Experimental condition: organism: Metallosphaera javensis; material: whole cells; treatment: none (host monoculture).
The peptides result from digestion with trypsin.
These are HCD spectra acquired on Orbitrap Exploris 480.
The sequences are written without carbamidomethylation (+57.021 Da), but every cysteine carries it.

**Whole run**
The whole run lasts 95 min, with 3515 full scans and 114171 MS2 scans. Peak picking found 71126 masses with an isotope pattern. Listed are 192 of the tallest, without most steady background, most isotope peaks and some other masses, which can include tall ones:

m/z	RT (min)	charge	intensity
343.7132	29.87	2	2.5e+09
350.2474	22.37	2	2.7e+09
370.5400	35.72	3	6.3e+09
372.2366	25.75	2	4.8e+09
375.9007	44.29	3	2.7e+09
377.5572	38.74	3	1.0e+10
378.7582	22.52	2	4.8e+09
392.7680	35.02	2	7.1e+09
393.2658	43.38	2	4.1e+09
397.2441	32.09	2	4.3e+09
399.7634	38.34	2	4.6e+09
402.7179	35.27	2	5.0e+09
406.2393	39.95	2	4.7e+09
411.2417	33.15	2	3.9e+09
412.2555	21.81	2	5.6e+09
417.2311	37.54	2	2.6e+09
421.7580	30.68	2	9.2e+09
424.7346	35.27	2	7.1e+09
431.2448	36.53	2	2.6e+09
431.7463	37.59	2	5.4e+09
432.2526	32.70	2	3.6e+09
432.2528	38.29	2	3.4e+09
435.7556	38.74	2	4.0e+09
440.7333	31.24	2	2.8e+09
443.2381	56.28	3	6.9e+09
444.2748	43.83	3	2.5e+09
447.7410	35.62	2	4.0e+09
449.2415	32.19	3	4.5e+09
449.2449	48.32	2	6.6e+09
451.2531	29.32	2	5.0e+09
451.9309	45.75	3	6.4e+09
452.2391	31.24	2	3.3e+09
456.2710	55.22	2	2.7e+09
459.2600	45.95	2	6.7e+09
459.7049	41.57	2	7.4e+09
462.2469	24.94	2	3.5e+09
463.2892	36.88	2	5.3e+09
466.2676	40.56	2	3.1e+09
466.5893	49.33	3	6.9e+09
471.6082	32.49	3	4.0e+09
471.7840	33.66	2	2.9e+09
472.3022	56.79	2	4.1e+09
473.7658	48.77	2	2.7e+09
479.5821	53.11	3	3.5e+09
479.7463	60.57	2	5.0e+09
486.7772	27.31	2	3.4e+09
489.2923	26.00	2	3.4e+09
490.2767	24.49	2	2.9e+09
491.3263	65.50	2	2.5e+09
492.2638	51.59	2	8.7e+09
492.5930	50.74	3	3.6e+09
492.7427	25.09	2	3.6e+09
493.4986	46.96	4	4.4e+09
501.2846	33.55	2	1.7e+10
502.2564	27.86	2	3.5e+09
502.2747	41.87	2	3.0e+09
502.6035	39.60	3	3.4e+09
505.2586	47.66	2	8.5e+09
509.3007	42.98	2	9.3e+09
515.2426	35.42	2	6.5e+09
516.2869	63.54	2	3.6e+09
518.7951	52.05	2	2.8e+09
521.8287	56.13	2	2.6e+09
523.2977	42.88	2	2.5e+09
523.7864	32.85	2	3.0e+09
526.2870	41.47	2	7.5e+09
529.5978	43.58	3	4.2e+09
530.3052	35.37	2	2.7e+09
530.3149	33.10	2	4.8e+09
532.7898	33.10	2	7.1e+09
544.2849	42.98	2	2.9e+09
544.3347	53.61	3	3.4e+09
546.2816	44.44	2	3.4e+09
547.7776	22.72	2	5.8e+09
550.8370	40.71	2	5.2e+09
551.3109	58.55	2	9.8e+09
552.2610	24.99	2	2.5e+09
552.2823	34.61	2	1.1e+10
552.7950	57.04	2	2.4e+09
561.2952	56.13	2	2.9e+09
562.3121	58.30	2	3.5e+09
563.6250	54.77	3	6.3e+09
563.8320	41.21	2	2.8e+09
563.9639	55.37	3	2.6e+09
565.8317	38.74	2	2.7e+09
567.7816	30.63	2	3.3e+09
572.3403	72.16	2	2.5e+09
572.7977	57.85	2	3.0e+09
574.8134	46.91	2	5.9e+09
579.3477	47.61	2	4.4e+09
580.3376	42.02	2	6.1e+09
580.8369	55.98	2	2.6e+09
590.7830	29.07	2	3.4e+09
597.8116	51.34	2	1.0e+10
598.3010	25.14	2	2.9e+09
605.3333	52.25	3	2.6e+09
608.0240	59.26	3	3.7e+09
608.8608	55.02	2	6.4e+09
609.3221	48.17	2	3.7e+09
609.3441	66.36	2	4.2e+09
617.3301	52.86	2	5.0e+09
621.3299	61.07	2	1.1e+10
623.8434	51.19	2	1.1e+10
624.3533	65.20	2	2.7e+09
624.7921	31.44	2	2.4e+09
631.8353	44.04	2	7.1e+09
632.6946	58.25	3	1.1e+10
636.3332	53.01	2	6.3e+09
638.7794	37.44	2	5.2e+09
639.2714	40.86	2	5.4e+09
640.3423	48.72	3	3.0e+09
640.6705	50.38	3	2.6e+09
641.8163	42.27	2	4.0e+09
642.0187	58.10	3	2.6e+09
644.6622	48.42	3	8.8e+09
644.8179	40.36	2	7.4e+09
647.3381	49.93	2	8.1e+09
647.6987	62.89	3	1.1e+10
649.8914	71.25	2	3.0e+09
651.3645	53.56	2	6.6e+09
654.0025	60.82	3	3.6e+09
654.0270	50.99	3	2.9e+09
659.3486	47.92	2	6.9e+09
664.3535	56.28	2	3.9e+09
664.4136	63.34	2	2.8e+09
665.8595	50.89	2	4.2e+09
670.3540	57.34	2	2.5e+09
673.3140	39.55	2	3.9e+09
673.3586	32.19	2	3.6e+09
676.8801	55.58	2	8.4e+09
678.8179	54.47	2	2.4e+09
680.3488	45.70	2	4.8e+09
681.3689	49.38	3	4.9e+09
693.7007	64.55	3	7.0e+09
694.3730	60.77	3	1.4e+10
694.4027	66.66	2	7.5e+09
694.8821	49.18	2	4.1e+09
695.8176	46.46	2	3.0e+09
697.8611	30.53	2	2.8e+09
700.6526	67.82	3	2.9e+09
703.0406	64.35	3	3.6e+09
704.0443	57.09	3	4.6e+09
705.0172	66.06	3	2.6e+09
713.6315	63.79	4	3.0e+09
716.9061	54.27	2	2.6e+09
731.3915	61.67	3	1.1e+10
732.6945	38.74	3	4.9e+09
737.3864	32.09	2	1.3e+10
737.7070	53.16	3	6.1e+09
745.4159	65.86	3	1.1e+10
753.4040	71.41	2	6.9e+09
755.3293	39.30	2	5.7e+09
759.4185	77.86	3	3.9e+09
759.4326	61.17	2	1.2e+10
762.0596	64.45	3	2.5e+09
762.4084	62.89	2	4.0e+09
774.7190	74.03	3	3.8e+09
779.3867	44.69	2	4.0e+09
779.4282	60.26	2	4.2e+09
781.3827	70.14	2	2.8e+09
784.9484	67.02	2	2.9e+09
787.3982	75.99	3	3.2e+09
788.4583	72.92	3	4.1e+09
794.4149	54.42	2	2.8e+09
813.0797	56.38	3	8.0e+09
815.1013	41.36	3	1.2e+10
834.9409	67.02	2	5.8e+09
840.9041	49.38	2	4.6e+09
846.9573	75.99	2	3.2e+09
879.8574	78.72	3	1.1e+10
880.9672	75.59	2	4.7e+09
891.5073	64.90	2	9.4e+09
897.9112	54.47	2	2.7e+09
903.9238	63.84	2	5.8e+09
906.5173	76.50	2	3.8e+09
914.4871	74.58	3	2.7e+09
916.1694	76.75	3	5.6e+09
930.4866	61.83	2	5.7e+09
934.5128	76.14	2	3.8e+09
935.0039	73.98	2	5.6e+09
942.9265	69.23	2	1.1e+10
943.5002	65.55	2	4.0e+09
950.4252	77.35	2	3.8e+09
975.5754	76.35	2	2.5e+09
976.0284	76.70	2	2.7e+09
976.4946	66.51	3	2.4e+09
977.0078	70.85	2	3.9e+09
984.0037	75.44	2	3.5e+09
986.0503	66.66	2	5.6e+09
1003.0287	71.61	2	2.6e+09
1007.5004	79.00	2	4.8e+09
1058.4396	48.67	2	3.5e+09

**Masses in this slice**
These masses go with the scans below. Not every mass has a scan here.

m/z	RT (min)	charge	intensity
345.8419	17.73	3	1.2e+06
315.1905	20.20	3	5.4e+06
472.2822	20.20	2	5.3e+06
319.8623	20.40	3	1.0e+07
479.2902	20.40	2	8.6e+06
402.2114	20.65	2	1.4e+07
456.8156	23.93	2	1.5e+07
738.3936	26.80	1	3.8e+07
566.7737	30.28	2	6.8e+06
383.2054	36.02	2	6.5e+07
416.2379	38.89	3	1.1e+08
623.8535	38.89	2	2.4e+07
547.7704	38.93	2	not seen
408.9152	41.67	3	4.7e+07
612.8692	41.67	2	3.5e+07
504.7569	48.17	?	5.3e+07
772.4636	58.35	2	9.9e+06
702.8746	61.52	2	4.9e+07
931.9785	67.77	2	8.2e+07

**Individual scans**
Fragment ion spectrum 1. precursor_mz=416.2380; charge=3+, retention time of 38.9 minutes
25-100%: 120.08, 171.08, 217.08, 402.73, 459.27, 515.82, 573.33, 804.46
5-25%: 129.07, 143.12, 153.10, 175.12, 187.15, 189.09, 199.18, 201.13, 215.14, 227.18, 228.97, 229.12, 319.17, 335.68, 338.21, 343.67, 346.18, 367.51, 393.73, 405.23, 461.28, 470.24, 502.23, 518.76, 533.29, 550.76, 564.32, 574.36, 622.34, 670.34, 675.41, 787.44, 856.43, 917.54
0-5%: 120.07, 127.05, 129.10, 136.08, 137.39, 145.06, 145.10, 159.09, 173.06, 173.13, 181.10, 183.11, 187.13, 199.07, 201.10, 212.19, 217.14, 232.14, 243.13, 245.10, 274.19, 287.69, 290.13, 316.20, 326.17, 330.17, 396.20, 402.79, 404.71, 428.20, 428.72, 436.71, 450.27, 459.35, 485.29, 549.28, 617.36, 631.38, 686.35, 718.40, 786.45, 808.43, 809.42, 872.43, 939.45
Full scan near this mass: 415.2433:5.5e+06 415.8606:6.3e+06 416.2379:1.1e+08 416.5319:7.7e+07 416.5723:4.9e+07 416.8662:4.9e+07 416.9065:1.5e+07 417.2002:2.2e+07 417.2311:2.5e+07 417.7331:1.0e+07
Assigned peaks:
mz,ion
175.12,y1 +R
232.14,y2 +G
319.17,y3 +S
461.28,y4 +K[Methyl]
574.36,y5 +L
287.69,y5++
675.41,y6 +T
338.21,y6++
804.46,y7 +E
402.73,y7++
917.54,y8 +I
459.27,y8++
515.82,y9++ +L
573.33,y10++ +D
217.08,b2 +TD
330.17,b3 +L
786.45,y7-H2O
787.44,y7-NH3
393.73,y7-H2O++
450.27,y8-H2O++
564.32,y10-H2O++
199.07,b2-H2O
189.09,a2
127.05,internal SG-H2O
145.06,internal SG
187.15,internal TL-CO
199.18,internal LI-CO
201.13,internal DL-CO
215.14,internal TL
227.18,internal LI
229.12,internal DL
243.13,internal IE
Best match: TDLIETLK[Methyl]SGR
Confidence: 0.90

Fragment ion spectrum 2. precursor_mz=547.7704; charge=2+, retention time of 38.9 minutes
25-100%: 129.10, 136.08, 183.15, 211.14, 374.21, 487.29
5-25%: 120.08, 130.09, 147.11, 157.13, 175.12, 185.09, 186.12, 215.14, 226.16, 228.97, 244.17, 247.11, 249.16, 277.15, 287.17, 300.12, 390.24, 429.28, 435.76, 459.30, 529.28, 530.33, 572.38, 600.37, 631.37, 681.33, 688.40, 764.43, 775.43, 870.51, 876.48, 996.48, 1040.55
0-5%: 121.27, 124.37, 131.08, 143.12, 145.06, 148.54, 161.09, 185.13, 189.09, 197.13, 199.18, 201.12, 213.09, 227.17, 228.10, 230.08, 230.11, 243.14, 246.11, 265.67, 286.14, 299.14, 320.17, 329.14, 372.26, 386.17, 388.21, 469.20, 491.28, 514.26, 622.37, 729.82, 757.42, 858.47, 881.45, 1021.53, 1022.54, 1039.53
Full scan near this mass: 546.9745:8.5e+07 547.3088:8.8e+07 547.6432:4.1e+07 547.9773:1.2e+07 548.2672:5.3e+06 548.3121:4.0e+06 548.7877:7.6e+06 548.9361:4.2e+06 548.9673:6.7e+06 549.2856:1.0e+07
Assigned peaks: -
Best match: no peptide assigned

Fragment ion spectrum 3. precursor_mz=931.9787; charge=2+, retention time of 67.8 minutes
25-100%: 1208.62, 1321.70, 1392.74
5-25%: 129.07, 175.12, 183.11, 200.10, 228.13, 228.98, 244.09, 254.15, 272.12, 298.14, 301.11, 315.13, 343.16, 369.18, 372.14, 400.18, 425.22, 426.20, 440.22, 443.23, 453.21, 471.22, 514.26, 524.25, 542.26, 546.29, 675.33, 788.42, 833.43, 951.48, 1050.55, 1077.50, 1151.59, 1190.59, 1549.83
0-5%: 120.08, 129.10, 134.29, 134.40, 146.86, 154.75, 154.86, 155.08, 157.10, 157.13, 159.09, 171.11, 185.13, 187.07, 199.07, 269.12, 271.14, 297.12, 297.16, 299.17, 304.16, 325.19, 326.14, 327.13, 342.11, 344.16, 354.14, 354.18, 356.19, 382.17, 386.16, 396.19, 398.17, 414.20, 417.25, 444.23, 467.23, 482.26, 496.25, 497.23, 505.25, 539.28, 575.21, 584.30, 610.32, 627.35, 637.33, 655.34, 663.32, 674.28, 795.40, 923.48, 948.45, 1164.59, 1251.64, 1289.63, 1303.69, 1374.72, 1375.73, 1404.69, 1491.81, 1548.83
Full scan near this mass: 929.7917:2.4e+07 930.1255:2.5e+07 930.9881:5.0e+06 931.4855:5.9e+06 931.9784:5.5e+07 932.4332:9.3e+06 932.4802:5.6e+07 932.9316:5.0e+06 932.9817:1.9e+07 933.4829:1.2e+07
Assigned peaks:
mz,ion
175.12,y1 +R
304.16,y2 +E
417.25,y3 +I
546.29,y4 +E
675.33,y5 +E
788.42,y6 +I
951.48,y7 +Y
1050.55,y8 +V
1151.59,y9 +T
1208.62,y10 +G
1321.70,y11 +I
1392.74,y12 +A
1491.81,y13 +V
1548.83,y14 +G
129.07,b2 +AG
200.10,b3 +A
315.13,b4 +D
471.22,b6 +GV
542.26,b7 +A
655.34,b8 +I
1303.69,y11-H2O
1374.72,y12-H2O
297.12,b4-H2O
354.14,b5-H2O
453.21,b6-H2O
524.25,b7-H2O
637.33,b8-H2O
795.40,b10-H2O
514.26,a7
627.35,a8
129.10,internal GV-CO
157.10,internal GV
157.13,internal AI-CO
171.11,internal VA
185.13,internal AI
187.07,internal AD
228.13,internal GVA
244.09,internal GAD
272.12,internal DGV
301.11,internal GADG
343.16,internal ADGV
1375.73,y12-H2O isotope
1549.83,y14 isotope
Best match: AGADGVAIGTVYIEEIER
Confidence: 0.99
Another precursor seems to contribute: WGDTDVIEDGIGTWGSR/2 at m/z 932.43, with y4 505.25, b5 575.21, y6 663.32, b6 674.28, y8 833.43, y10 1077.50

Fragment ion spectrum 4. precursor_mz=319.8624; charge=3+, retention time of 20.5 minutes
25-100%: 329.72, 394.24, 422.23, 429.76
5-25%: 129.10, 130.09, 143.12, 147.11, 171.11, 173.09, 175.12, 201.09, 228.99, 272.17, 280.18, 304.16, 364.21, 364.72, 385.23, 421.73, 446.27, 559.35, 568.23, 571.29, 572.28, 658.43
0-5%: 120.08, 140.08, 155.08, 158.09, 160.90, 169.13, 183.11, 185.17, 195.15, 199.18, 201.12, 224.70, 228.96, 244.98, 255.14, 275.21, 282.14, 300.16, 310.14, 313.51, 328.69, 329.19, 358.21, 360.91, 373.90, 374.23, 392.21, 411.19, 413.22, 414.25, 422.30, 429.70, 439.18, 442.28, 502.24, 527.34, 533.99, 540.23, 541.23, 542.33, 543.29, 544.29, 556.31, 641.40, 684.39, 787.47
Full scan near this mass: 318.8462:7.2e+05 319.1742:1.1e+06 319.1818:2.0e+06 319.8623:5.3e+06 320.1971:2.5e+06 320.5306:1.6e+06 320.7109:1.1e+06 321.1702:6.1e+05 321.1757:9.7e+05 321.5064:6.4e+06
Assigned peaks:
mz,ion
175.12,y1 +R
304.16,y2 +E
446.27,y3 +K[Methyl]
559.35,y4 +L
280.18,y4++
658.43,y5 +V
329.72,y5++
787.47,y6 +E
394.24,y6++
429.76,y7++ +A
171.11,b2 +VA
300.16,b3 +E
158.09,y1-NH3
542.33,y4-NH3
641.40,y5-NH3
385.23,y6-H2O++
282.14,b3-H2O
143.12,a2
173.09,internal AE-CO
201.09,internal AE
Best match: VAEVLK[Methyl]ER
Confidence: 0.90

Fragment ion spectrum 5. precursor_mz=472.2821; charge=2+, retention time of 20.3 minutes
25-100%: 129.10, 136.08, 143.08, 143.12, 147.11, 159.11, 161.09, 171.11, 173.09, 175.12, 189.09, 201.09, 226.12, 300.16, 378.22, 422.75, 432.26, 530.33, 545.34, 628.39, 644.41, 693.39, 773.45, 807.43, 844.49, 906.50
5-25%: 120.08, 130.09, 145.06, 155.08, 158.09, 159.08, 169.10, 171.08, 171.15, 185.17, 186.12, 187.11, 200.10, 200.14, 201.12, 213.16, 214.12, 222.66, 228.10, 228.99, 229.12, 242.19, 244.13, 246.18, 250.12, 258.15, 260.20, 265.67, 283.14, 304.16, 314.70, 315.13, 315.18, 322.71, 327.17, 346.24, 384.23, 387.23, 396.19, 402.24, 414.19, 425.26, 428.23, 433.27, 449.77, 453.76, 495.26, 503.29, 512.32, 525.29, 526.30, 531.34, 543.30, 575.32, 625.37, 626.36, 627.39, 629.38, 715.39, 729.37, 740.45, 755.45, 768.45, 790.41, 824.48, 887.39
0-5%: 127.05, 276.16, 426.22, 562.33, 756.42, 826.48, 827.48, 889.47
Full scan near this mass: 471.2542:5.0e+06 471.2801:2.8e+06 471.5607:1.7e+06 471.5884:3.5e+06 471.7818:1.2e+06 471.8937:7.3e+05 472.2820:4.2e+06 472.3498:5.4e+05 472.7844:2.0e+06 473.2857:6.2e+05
Compared with scan 4, the neutral mass is about 14.02 Da lighter. Recurring here: that scan's b2, b3, y1 and y2. Shifted by that mass, divided by the ion's charge: scan 4's y3 to 432.26, y4 to 545.34, y5 to 644.41, y5++ to 322.71, y6 to 773.45.
Assigned peaks:
mz,ion
175.12,y1 +R
304.16,y2 +E
432.26,y3 +K
545.34,y4 +L
644.41,y5 +V
322.71,y5++
773.45,y6 +E
387.23,y6++
844.49,y7 +A
422.75,y7++
171.11,b2 +VA
300.16,b3 +E
158.09,y1-NH3
755.45,y6-H2O
756.42,y6-NH3
378.22,y6-H2O++
826.48,y7-H2O
143.12,a2
827.48,y7-H2O isotope
Best match: VAEVLKER
Confidence: 0.99

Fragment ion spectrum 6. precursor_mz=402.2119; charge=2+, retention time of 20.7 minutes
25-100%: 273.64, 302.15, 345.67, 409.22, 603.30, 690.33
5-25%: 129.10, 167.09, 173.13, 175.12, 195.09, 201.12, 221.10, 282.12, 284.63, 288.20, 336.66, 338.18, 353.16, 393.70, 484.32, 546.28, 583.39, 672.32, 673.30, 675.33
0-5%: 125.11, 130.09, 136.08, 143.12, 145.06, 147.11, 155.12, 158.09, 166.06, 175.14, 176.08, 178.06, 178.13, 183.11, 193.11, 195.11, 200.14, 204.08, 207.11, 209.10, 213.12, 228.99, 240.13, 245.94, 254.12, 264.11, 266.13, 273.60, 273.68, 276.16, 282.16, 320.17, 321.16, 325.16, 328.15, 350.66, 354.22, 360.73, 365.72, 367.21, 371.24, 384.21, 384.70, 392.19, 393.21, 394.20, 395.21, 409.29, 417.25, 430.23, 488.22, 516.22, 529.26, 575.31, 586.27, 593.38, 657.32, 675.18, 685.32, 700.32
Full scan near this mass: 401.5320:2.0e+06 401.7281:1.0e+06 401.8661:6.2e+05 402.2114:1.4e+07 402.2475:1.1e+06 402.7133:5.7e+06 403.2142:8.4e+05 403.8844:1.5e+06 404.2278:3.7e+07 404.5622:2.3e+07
Assigned peaks:
mz,ion
175.12,y1 +R
338.18,y2 +Y
409.22,y3 +A
546.28,y4 +H
273.64,y4++
603.30,y5 +G
302.15,y5++
690.33,y6 +S
345.67,y6++
201.12,b2 +IS
395.21,b4 +GH
158.09,y1-NH3
320.17,y2-H2O
321.16,y2-NH3
392.19,y3-NH3
529.26,y4-NH3
586.27,y5-NH3
672.32,y6-H2O
673.30,y6-NH3
336.66,y6-H2O++
183.11,b2-H2O
240.13,b3-H2O
173.13,a2
367.21,a4
393.21,precursor-H2O++
393.70,precursor-NH3++
145.06,internal SG
167.09,internal GH-CO
195.09,internal GH
209.10,internal HA
264.11,internal SGH-H2O
266.13,internal GHA
282.12,internal SGH
353.16,internal SGHA
136.08,imm Y
Best match: ISGHAYR
Confidence: 0.99

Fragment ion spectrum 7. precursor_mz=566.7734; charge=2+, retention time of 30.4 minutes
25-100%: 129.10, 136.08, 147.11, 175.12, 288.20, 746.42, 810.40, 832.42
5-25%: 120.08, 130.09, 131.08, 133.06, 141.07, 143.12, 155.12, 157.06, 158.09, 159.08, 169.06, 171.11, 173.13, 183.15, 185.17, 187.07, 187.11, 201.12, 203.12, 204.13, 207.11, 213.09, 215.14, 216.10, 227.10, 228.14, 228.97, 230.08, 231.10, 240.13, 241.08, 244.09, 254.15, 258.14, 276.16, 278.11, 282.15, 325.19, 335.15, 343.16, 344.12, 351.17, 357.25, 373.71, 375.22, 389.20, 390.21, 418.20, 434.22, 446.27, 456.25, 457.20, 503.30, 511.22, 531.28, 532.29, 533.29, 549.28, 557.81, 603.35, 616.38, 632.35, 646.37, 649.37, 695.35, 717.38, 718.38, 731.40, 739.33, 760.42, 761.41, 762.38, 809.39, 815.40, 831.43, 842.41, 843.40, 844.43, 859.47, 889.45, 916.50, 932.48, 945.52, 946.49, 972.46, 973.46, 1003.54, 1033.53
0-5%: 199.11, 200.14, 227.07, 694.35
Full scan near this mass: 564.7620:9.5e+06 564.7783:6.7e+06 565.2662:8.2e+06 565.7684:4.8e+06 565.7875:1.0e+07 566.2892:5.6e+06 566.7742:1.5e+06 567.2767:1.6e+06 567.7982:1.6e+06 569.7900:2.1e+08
Assigned peaks:
mz,ion
175.12,y1 +R
335.15,y2 +C
434.22,y3 +V
646.37,y5 +LV
760.42,y6 +N
889.45,y7 +E
244.09,b2 +DQ
158.09,y1-NH3
227.07,b2-NH3
216.10,a2
Best match: DQENLVVCR
Confidence: 0.90

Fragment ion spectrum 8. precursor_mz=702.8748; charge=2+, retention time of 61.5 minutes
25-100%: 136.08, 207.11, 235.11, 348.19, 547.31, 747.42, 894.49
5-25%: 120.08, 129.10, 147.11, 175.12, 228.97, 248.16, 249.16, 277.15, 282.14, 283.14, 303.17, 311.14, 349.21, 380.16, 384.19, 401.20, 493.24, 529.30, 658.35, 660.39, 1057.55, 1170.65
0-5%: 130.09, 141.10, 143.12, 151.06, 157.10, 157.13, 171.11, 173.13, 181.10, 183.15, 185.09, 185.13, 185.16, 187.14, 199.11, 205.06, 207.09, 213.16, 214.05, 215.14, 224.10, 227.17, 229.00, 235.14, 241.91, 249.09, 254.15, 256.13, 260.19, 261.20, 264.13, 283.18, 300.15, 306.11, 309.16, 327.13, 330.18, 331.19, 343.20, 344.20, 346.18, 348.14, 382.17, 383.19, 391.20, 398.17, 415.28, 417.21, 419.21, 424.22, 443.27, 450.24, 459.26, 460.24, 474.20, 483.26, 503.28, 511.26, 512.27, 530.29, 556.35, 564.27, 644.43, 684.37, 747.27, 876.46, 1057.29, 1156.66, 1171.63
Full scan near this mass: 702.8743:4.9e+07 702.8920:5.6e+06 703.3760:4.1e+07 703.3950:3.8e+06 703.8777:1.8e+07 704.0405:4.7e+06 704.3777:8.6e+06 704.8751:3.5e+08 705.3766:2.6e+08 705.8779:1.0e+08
Assigned peaks:
mz,ion
147.11,y1 +K
248.16,y2 +T
349.21,y3 +T
547.31,y5 +PT
660.39,y6 +I
747.42,y7 +S
894.49,y8 +F
1057.55,y9 +Y
1170.65,y10 +L
235.11,b2 +YA
348.19,b3 +L
511.26,b4 +Y
129.10,y1-H2O
130.09,y1-NH3
529.30,y5-H2O
330.18,b3-H2O
493.24,b4-H2O
207.11,a2
483.26,a4
157.13,internal AL-CO
171.11,internal PT-CO
181.10,internal PT-H2O
185.13,internal AL
199.11,internal PT
249.16,internal LY-CO
277.15,internal LY
282.14,internal PTT-H2O
283.14,internal YF-CO
300.15,internal PTT
311.14,internal YF
380.16,internal YFS-H2O
398.17,internal YFS
401.20,internal PTTT
120.08,imm F
136.08,imm Y
Best match: YALYFSIPTTTK
Confidence: 0.99

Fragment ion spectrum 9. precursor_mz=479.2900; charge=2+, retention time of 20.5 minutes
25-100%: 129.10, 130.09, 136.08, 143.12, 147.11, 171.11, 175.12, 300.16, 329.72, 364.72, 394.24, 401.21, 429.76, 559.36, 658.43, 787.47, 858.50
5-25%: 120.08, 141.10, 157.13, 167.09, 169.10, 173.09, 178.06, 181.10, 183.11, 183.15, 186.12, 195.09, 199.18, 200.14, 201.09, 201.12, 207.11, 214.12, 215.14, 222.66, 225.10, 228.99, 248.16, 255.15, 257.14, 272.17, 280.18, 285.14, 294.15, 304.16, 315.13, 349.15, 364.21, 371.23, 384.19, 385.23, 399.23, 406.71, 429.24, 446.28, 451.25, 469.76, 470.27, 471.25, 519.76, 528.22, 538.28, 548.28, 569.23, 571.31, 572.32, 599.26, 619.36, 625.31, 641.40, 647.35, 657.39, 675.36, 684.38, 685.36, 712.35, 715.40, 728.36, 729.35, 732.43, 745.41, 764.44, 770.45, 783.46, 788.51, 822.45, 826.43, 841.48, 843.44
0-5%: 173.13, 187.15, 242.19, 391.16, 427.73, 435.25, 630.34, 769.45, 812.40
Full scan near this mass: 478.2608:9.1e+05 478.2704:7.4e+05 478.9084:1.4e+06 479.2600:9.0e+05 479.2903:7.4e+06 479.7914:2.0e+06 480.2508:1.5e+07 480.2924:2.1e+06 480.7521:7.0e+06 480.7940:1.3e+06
The same neutral mass as scan 4, in a different charge state and at about the same time. The peaks in common include scan 4's y3, y4, y4++, y5, y5++, y6, y6++ and y7++.
Assigned peaks:
mz,ion
175.12,y1 +R
304.16,y2 +E
446.28,y3 +K[Methyl]
559.36,y4 +L
280.18,y4++
658.43,y5 +V
329.72,y5++
787.47,y6 +E
394.24,y6++
858.50,y7 +A
429.76,y7++
171.11,b2 +VA
300.16,b3 +E
399.23,b4 +V
783.46,b7 +LK[Methyl]E
641.40,y5-NH3
770.45,y6-NH3
385.23,y6-H2O++
841.48,y7-NH3
143.12,a2
173.09,internal AE-CO
201.09,internal AE
Best match: VAEVLK[Methyl]ER
Confidence: 0.85

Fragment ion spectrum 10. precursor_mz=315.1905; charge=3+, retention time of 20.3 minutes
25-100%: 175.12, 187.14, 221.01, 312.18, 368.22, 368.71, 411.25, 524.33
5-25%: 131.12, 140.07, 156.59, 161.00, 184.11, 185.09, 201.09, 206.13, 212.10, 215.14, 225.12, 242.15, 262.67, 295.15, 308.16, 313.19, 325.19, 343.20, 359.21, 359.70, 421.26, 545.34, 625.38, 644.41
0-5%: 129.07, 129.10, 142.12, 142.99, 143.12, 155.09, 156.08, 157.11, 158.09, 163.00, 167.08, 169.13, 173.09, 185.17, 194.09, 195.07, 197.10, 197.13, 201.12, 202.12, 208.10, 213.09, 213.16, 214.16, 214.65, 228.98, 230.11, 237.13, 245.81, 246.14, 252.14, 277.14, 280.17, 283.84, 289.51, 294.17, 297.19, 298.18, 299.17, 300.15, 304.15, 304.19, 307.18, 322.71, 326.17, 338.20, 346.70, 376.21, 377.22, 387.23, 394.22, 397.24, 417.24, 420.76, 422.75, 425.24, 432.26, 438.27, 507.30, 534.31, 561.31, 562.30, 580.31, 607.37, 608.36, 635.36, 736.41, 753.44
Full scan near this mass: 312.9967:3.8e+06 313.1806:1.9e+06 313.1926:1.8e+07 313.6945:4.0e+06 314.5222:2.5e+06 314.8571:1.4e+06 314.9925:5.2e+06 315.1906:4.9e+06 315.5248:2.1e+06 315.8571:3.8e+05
Same neutral mass as scan 5, at another charge and at about the same time. Recurring here: that scan's b3, y1, y3, y4, y5, y5++, y6++ and y7++.
Assigned peaks:
mz,ion
175.12,y1 +R
432.26,y3 +KE
545.34,y4 +L
644.41,y5 +V
322.71,y5++
387.23,y6++ +E
422.75,y7++ +A
300.15,b3 +VAE
157.11,y1-H2O
158.09,y1-NH3
143.12,a2
Best match: VAEVLKER
Confidence: 0.90

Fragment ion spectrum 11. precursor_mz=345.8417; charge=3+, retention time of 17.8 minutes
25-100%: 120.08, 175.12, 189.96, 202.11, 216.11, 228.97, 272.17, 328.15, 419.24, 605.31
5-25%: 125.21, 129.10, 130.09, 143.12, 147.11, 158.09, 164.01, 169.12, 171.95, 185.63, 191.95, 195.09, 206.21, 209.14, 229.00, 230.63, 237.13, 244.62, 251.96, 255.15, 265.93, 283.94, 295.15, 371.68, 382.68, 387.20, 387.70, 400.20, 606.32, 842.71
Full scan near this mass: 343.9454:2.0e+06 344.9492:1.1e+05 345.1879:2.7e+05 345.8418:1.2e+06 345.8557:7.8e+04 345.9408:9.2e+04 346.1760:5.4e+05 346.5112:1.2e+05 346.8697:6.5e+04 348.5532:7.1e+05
Assigned peaks:
mz,ion
175.12,y1 +R
272.17,y2 +P
419.24,y3 +F
605.31,y5 +GE
371.68,y6++ +H
400.20,y7++ +G
237.13,b2 +HV
216.11,b4++ +GH
244.62,b5++ +G
382.68,b7++ +EF
158.09,y1-NH3
255.15,y2-NH3
209.14,a2
195.09,internal GH
120.08,imm F
Best match: HVGHGEFPR
Confidence: 0.99

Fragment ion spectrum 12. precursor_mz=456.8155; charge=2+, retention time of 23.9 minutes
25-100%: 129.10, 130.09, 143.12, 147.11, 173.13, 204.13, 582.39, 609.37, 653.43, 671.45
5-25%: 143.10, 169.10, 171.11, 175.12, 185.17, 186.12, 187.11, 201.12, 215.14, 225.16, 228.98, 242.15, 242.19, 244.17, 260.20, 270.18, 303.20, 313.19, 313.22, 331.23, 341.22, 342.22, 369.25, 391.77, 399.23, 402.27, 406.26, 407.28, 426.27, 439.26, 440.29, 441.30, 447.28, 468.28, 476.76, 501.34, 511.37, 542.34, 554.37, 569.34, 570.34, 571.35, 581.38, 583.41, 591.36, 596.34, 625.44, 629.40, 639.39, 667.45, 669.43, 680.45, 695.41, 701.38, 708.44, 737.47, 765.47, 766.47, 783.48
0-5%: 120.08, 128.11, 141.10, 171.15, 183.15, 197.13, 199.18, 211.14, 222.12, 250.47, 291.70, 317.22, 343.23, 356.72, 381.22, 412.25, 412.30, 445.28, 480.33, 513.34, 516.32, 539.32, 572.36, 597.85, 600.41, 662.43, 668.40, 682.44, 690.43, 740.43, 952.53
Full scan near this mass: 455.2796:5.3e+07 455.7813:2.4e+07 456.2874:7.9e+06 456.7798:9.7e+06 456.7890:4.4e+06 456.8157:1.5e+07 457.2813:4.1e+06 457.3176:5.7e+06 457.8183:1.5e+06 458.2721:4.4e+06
Assigned peaks:
mz,ion
147.11,y1 +K
260.20,y2 +L
331.23,y3 +A
402.27,y4 +A
501.34,y5 +V
600.41,y6 +V
671.45,y7 +A
242.19,b2 +LK
313.22,b3 +A
511.37,b5 +VV
582.39,b6 +A
291.70,b6++
653.43,b7 +A
129.10,y1-H2O
130.09,y1-NH3
391.77,y8-NH3++
225.16,b2-NH3
625.44,a7
242.15,internal VAA
270.18,internal AVV
341.22,internal AVVA
Best match: LKAVVAALK
Confidence: 0.99
Another precursor seems to contribute: ELRPLVGK/2 at m/z 456.29, with y2 204.13, y3 303.20, b3 399.23, y5 513.34, b5 609.37, b6 708.44, b7 765.47

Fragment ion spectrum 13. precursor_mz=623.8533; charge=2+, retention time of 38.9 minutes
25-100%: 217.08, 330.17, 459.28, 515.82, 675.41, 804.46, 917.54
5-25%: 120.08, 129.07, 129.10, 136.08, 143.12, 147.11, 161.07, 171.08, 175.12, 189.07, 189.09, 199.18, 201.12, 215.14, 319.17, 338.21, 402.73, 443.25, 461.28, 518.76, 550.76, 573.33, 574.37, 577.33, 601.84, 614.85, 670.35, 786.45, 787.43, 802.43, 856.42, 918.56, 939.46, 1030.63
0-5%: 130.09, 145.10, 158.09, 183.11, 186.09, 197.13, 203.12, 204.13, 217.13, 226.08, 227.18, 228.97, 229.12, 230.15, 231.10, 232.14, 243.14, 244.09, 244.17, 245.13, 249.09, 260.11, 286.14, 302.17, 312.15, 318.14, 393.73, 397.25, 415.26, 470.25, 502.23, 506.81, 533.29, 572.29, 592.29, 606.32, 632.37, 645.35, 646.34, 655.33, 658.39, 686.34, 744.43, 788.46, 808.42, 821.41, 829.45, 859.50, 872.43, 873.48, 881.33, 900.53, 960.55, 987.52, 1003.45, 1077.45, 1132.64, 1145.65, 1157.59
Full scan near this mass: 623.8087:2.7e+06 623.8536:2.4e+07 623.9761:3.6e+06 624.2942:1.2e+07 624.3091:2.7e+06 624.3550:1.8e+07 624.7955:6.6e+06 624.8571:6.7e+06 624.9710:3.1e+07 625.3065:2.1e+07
The same neutral mass as scan 1, at another charge and at about the same time. The peaks in common include that scan's y6, y6++, y7, y7++, y8, y8++, y9++ and y10++.
Assigned peaks:
mz,ion
175.12,y1 +R
232.14,y2 +G
319.17,y3 +S
461.28,y4 +K[Methyl]
574.37,y5 +L
675.41,y6 +T
338.21,y6++
804.46,y7 +E
402.73,y7++
917.54,y8 +I
459.28,y8++
1030.63,y9 +L
515.82,y9++
1145.65,y10 +D
573.33,y10++
217.08,b2 +TD
330.17,b3 +L
443.25,b4 +I
572.29,b5 +E
158.09,y1-NH3
658.39,y6-NH3
786.45,y7-H2O
787.43,y7-NH3
393.73,y7-H2O++
506.81,y9-H2O++
312.15,b3-H2O
655.33,b6-H2O
189.09,a2
302.17,a3
415.26,a4
614.85,precursor-H2O++
197.13,internal TL-H2O
199.18,internal LI-CO
215.14,internal TL
227.18,internal LI
230.15,internal K[Methyl]S
231.10,internal ET
243.14,internal IE
Best match: TDLIETLK[Methyl]SGR
Confidence: 0.90

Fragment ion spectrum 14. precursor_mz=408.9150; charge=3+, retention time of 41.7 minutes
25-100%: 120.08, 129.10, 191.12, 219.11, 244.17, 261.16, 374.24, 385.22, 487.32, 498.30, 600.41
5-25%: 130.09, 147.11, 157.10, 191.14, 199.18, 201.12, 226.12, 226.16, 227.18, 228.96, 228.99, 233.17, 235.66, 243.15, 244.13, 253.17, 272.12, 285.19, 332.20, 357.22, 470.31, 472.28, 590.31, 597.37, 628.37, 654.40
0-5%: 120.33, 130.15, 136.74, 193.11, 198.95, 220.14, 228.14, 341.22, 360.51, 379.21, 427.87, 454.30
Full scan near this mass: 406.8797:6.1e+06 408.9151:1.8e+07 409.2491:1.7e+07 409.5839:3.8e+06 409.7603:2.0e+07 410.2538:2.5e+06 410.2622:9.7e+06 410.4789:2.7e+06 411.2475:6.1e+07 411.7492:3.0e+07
Assigned peaks:
mz,ion
147.11,y1 +K
244.17,y2 +P
472.28,y4 +DL
628.37,y6 +GV
385.22,b3 +LRD
193.11,b3++
498.30,b4 +I
597.37,b5 +V
654.40,b6 +G
129.10,y1-H2O
130.09,y1-NH3
226.16,y2-H2O
253.17,b2-NH3
470.31,a4
272.12,internal GVD
Best match: LRDIVGVDLPK
Confidence: 0.99
Another precursor seems to contribute: AFILGAVK/2 at m/z 409.76, with b2 219.11, b3 332.20, y4 374.24, y5 487.32, y6 600.41

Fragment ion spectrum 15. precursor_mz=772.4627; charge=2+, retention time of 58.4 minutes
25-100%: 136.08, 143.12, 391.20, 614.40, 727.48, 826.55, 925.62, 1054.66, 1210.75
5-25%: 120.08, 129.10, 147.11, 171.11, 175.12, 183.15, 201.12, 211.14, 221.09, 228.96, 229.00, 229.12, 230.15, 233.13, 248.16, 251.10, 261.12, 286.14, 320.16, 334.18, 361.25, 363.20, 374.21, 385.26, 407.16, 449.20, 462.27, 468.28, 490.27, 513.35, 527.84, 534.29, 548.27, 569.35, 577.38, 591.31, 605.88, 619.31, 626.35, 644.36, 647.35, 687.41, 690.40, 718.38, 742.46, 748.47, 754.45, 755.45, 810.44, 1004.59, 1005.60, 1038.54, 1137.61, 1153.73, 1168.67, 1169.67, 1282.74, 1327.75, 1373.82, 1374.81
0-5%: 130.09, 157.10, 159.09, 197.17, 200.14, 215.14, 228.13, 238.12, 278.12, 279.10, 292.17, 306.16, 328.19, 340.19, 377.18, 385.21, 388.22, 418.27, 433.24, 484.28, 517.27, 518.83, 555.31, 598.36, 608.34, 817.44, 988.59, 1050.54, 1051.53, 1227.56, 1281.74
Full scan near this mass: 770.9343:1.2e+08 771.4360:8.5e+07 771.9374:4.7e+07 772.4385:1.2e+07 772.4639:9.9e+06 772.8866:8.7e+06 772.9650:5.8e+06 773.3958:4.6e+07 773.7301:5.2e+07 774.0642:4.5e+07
Assigned peaks:
mz,ion
175.12,y1 +R
385.26,y3 +PL
513.35,y4 +K
614.40,y5 +T
727.48,y6 +I
826.55,y7 +V
925.62,y8 +V
1054.66,y9 +E
527.84,y9++
1153.73,y10 +V
1210.75,y11 +G
605.88,y11++
1373.82,y12 +Y
687.41,y12++
171.11,b2 +GI
334.18,b3 +Y
391.20,b4 +G
490.27,b5 +V
619.31,b6 +E
718.38,b7 +V
817.44,b8 +V
518.83,y9-H2O++
143.12,a2
363.20,a4
462.27,a5
591.31,a6
129.10,internal GV-CO
157.10,internal GV
183.15,internal PL-CO
201.12,internal VE-CO
211.14,internal PL
215.14,internal IT
221.09,internal YG
229.12,internal VE
230.15,internal TK
286.14,internal GVE
320.16,internal YGV
328.19,internal VEV
385.21,internal GVEV
449.20,internal YGVE
136.08,imm Y
Best match: GIYGVEVVITKPLR
Confidence: 0.99

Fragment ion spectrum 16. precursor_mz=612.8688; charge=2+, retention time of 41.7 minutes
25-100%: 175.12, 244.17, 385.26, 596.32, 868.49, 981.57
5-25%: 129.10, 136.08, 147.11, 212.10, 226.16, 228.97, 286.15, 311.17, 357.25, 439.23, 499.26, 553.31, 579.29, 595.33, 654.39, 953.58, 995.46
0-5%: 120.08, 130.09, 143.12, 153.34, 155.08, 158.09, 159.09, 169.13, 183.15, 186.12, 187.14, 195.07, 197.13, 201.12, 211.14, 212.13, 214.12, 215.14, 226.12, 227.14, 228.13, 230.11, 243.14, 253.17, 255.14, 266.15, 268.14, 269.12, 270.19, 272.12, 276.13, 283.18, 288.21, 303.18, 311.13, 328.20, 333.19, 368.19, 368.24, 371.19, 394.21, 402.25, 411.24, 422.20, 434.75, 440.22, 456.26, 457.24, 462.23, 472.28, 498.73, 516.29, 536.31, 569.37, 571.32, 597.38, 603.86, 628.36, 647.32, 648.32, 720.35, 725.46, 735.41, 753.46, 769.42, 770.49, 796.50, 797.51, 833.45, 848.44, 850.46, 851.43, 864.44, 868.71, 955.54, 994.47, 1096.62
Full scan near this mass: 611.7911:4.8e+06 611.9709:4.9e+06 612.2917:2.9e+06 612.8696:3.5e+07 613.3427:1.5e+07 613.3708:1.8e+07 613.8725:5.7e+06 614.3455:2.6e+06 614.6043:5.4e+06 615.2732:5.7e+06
The same neutral mass as scan 14, at another charge and at about the same time. Recurring here: scan 14's b5, b6, y1, y2, y4 and y6.
Assigned peaks:
mz,ion
147.11,y1 +K
244.17,y2 +P
357.25,y3 +L
472.28,y4 +D
628.36,y6 +GV
955.54,y9 +DIV
270.19,b2 +LR
597.38,b5 +DIV
654.39,b6 +G
753.46,b7 +V
868.49,b8 +D
434.75,b8++
981.57,b9 +L
129.10,y1-H2O
130.09,y1-NH3
226.16,y2-H2O
227.14,y2-NH3
253.17,b2-NH3
368.19,b3-NH3
850.46,b8-H2O
725.46,a7
953.58,a9
603.86,precursor-H2O++
272.12,internal GVD
Best match: LRDIVGVDLPK
Confidence: 0.99

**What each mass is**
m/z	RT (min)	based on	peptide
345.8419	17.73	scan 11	HVGHGEFPR
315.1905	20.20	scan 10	VAEVLKER
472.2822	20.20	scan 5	VAEVLKER
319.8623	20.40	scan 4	VAEVLK[Methyl]ER
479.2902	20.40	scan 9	VAEVLK[Methyl]ER
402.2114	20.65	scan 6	ISGHAYR
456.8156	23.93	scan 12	LKAVVAALK
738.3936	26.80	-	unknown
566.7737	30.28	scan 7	DQENLVVCR
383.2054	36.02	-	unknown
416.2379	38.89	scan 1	TDLIETLK[Methyl]SGR
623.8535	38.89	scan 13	TDLIETLK[Methyl]SGR
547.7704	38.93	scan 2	unknown
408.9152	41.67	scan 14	LRDIVGVDLPK
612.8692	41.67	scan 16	LRDIVGVDLPK
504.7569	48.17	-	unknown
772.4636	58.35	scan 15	GIYGVEVVITKPLR
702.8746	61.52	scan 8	YALYFSIPTTTK
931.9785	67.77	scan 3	AGADGVAIGTVYIEEIER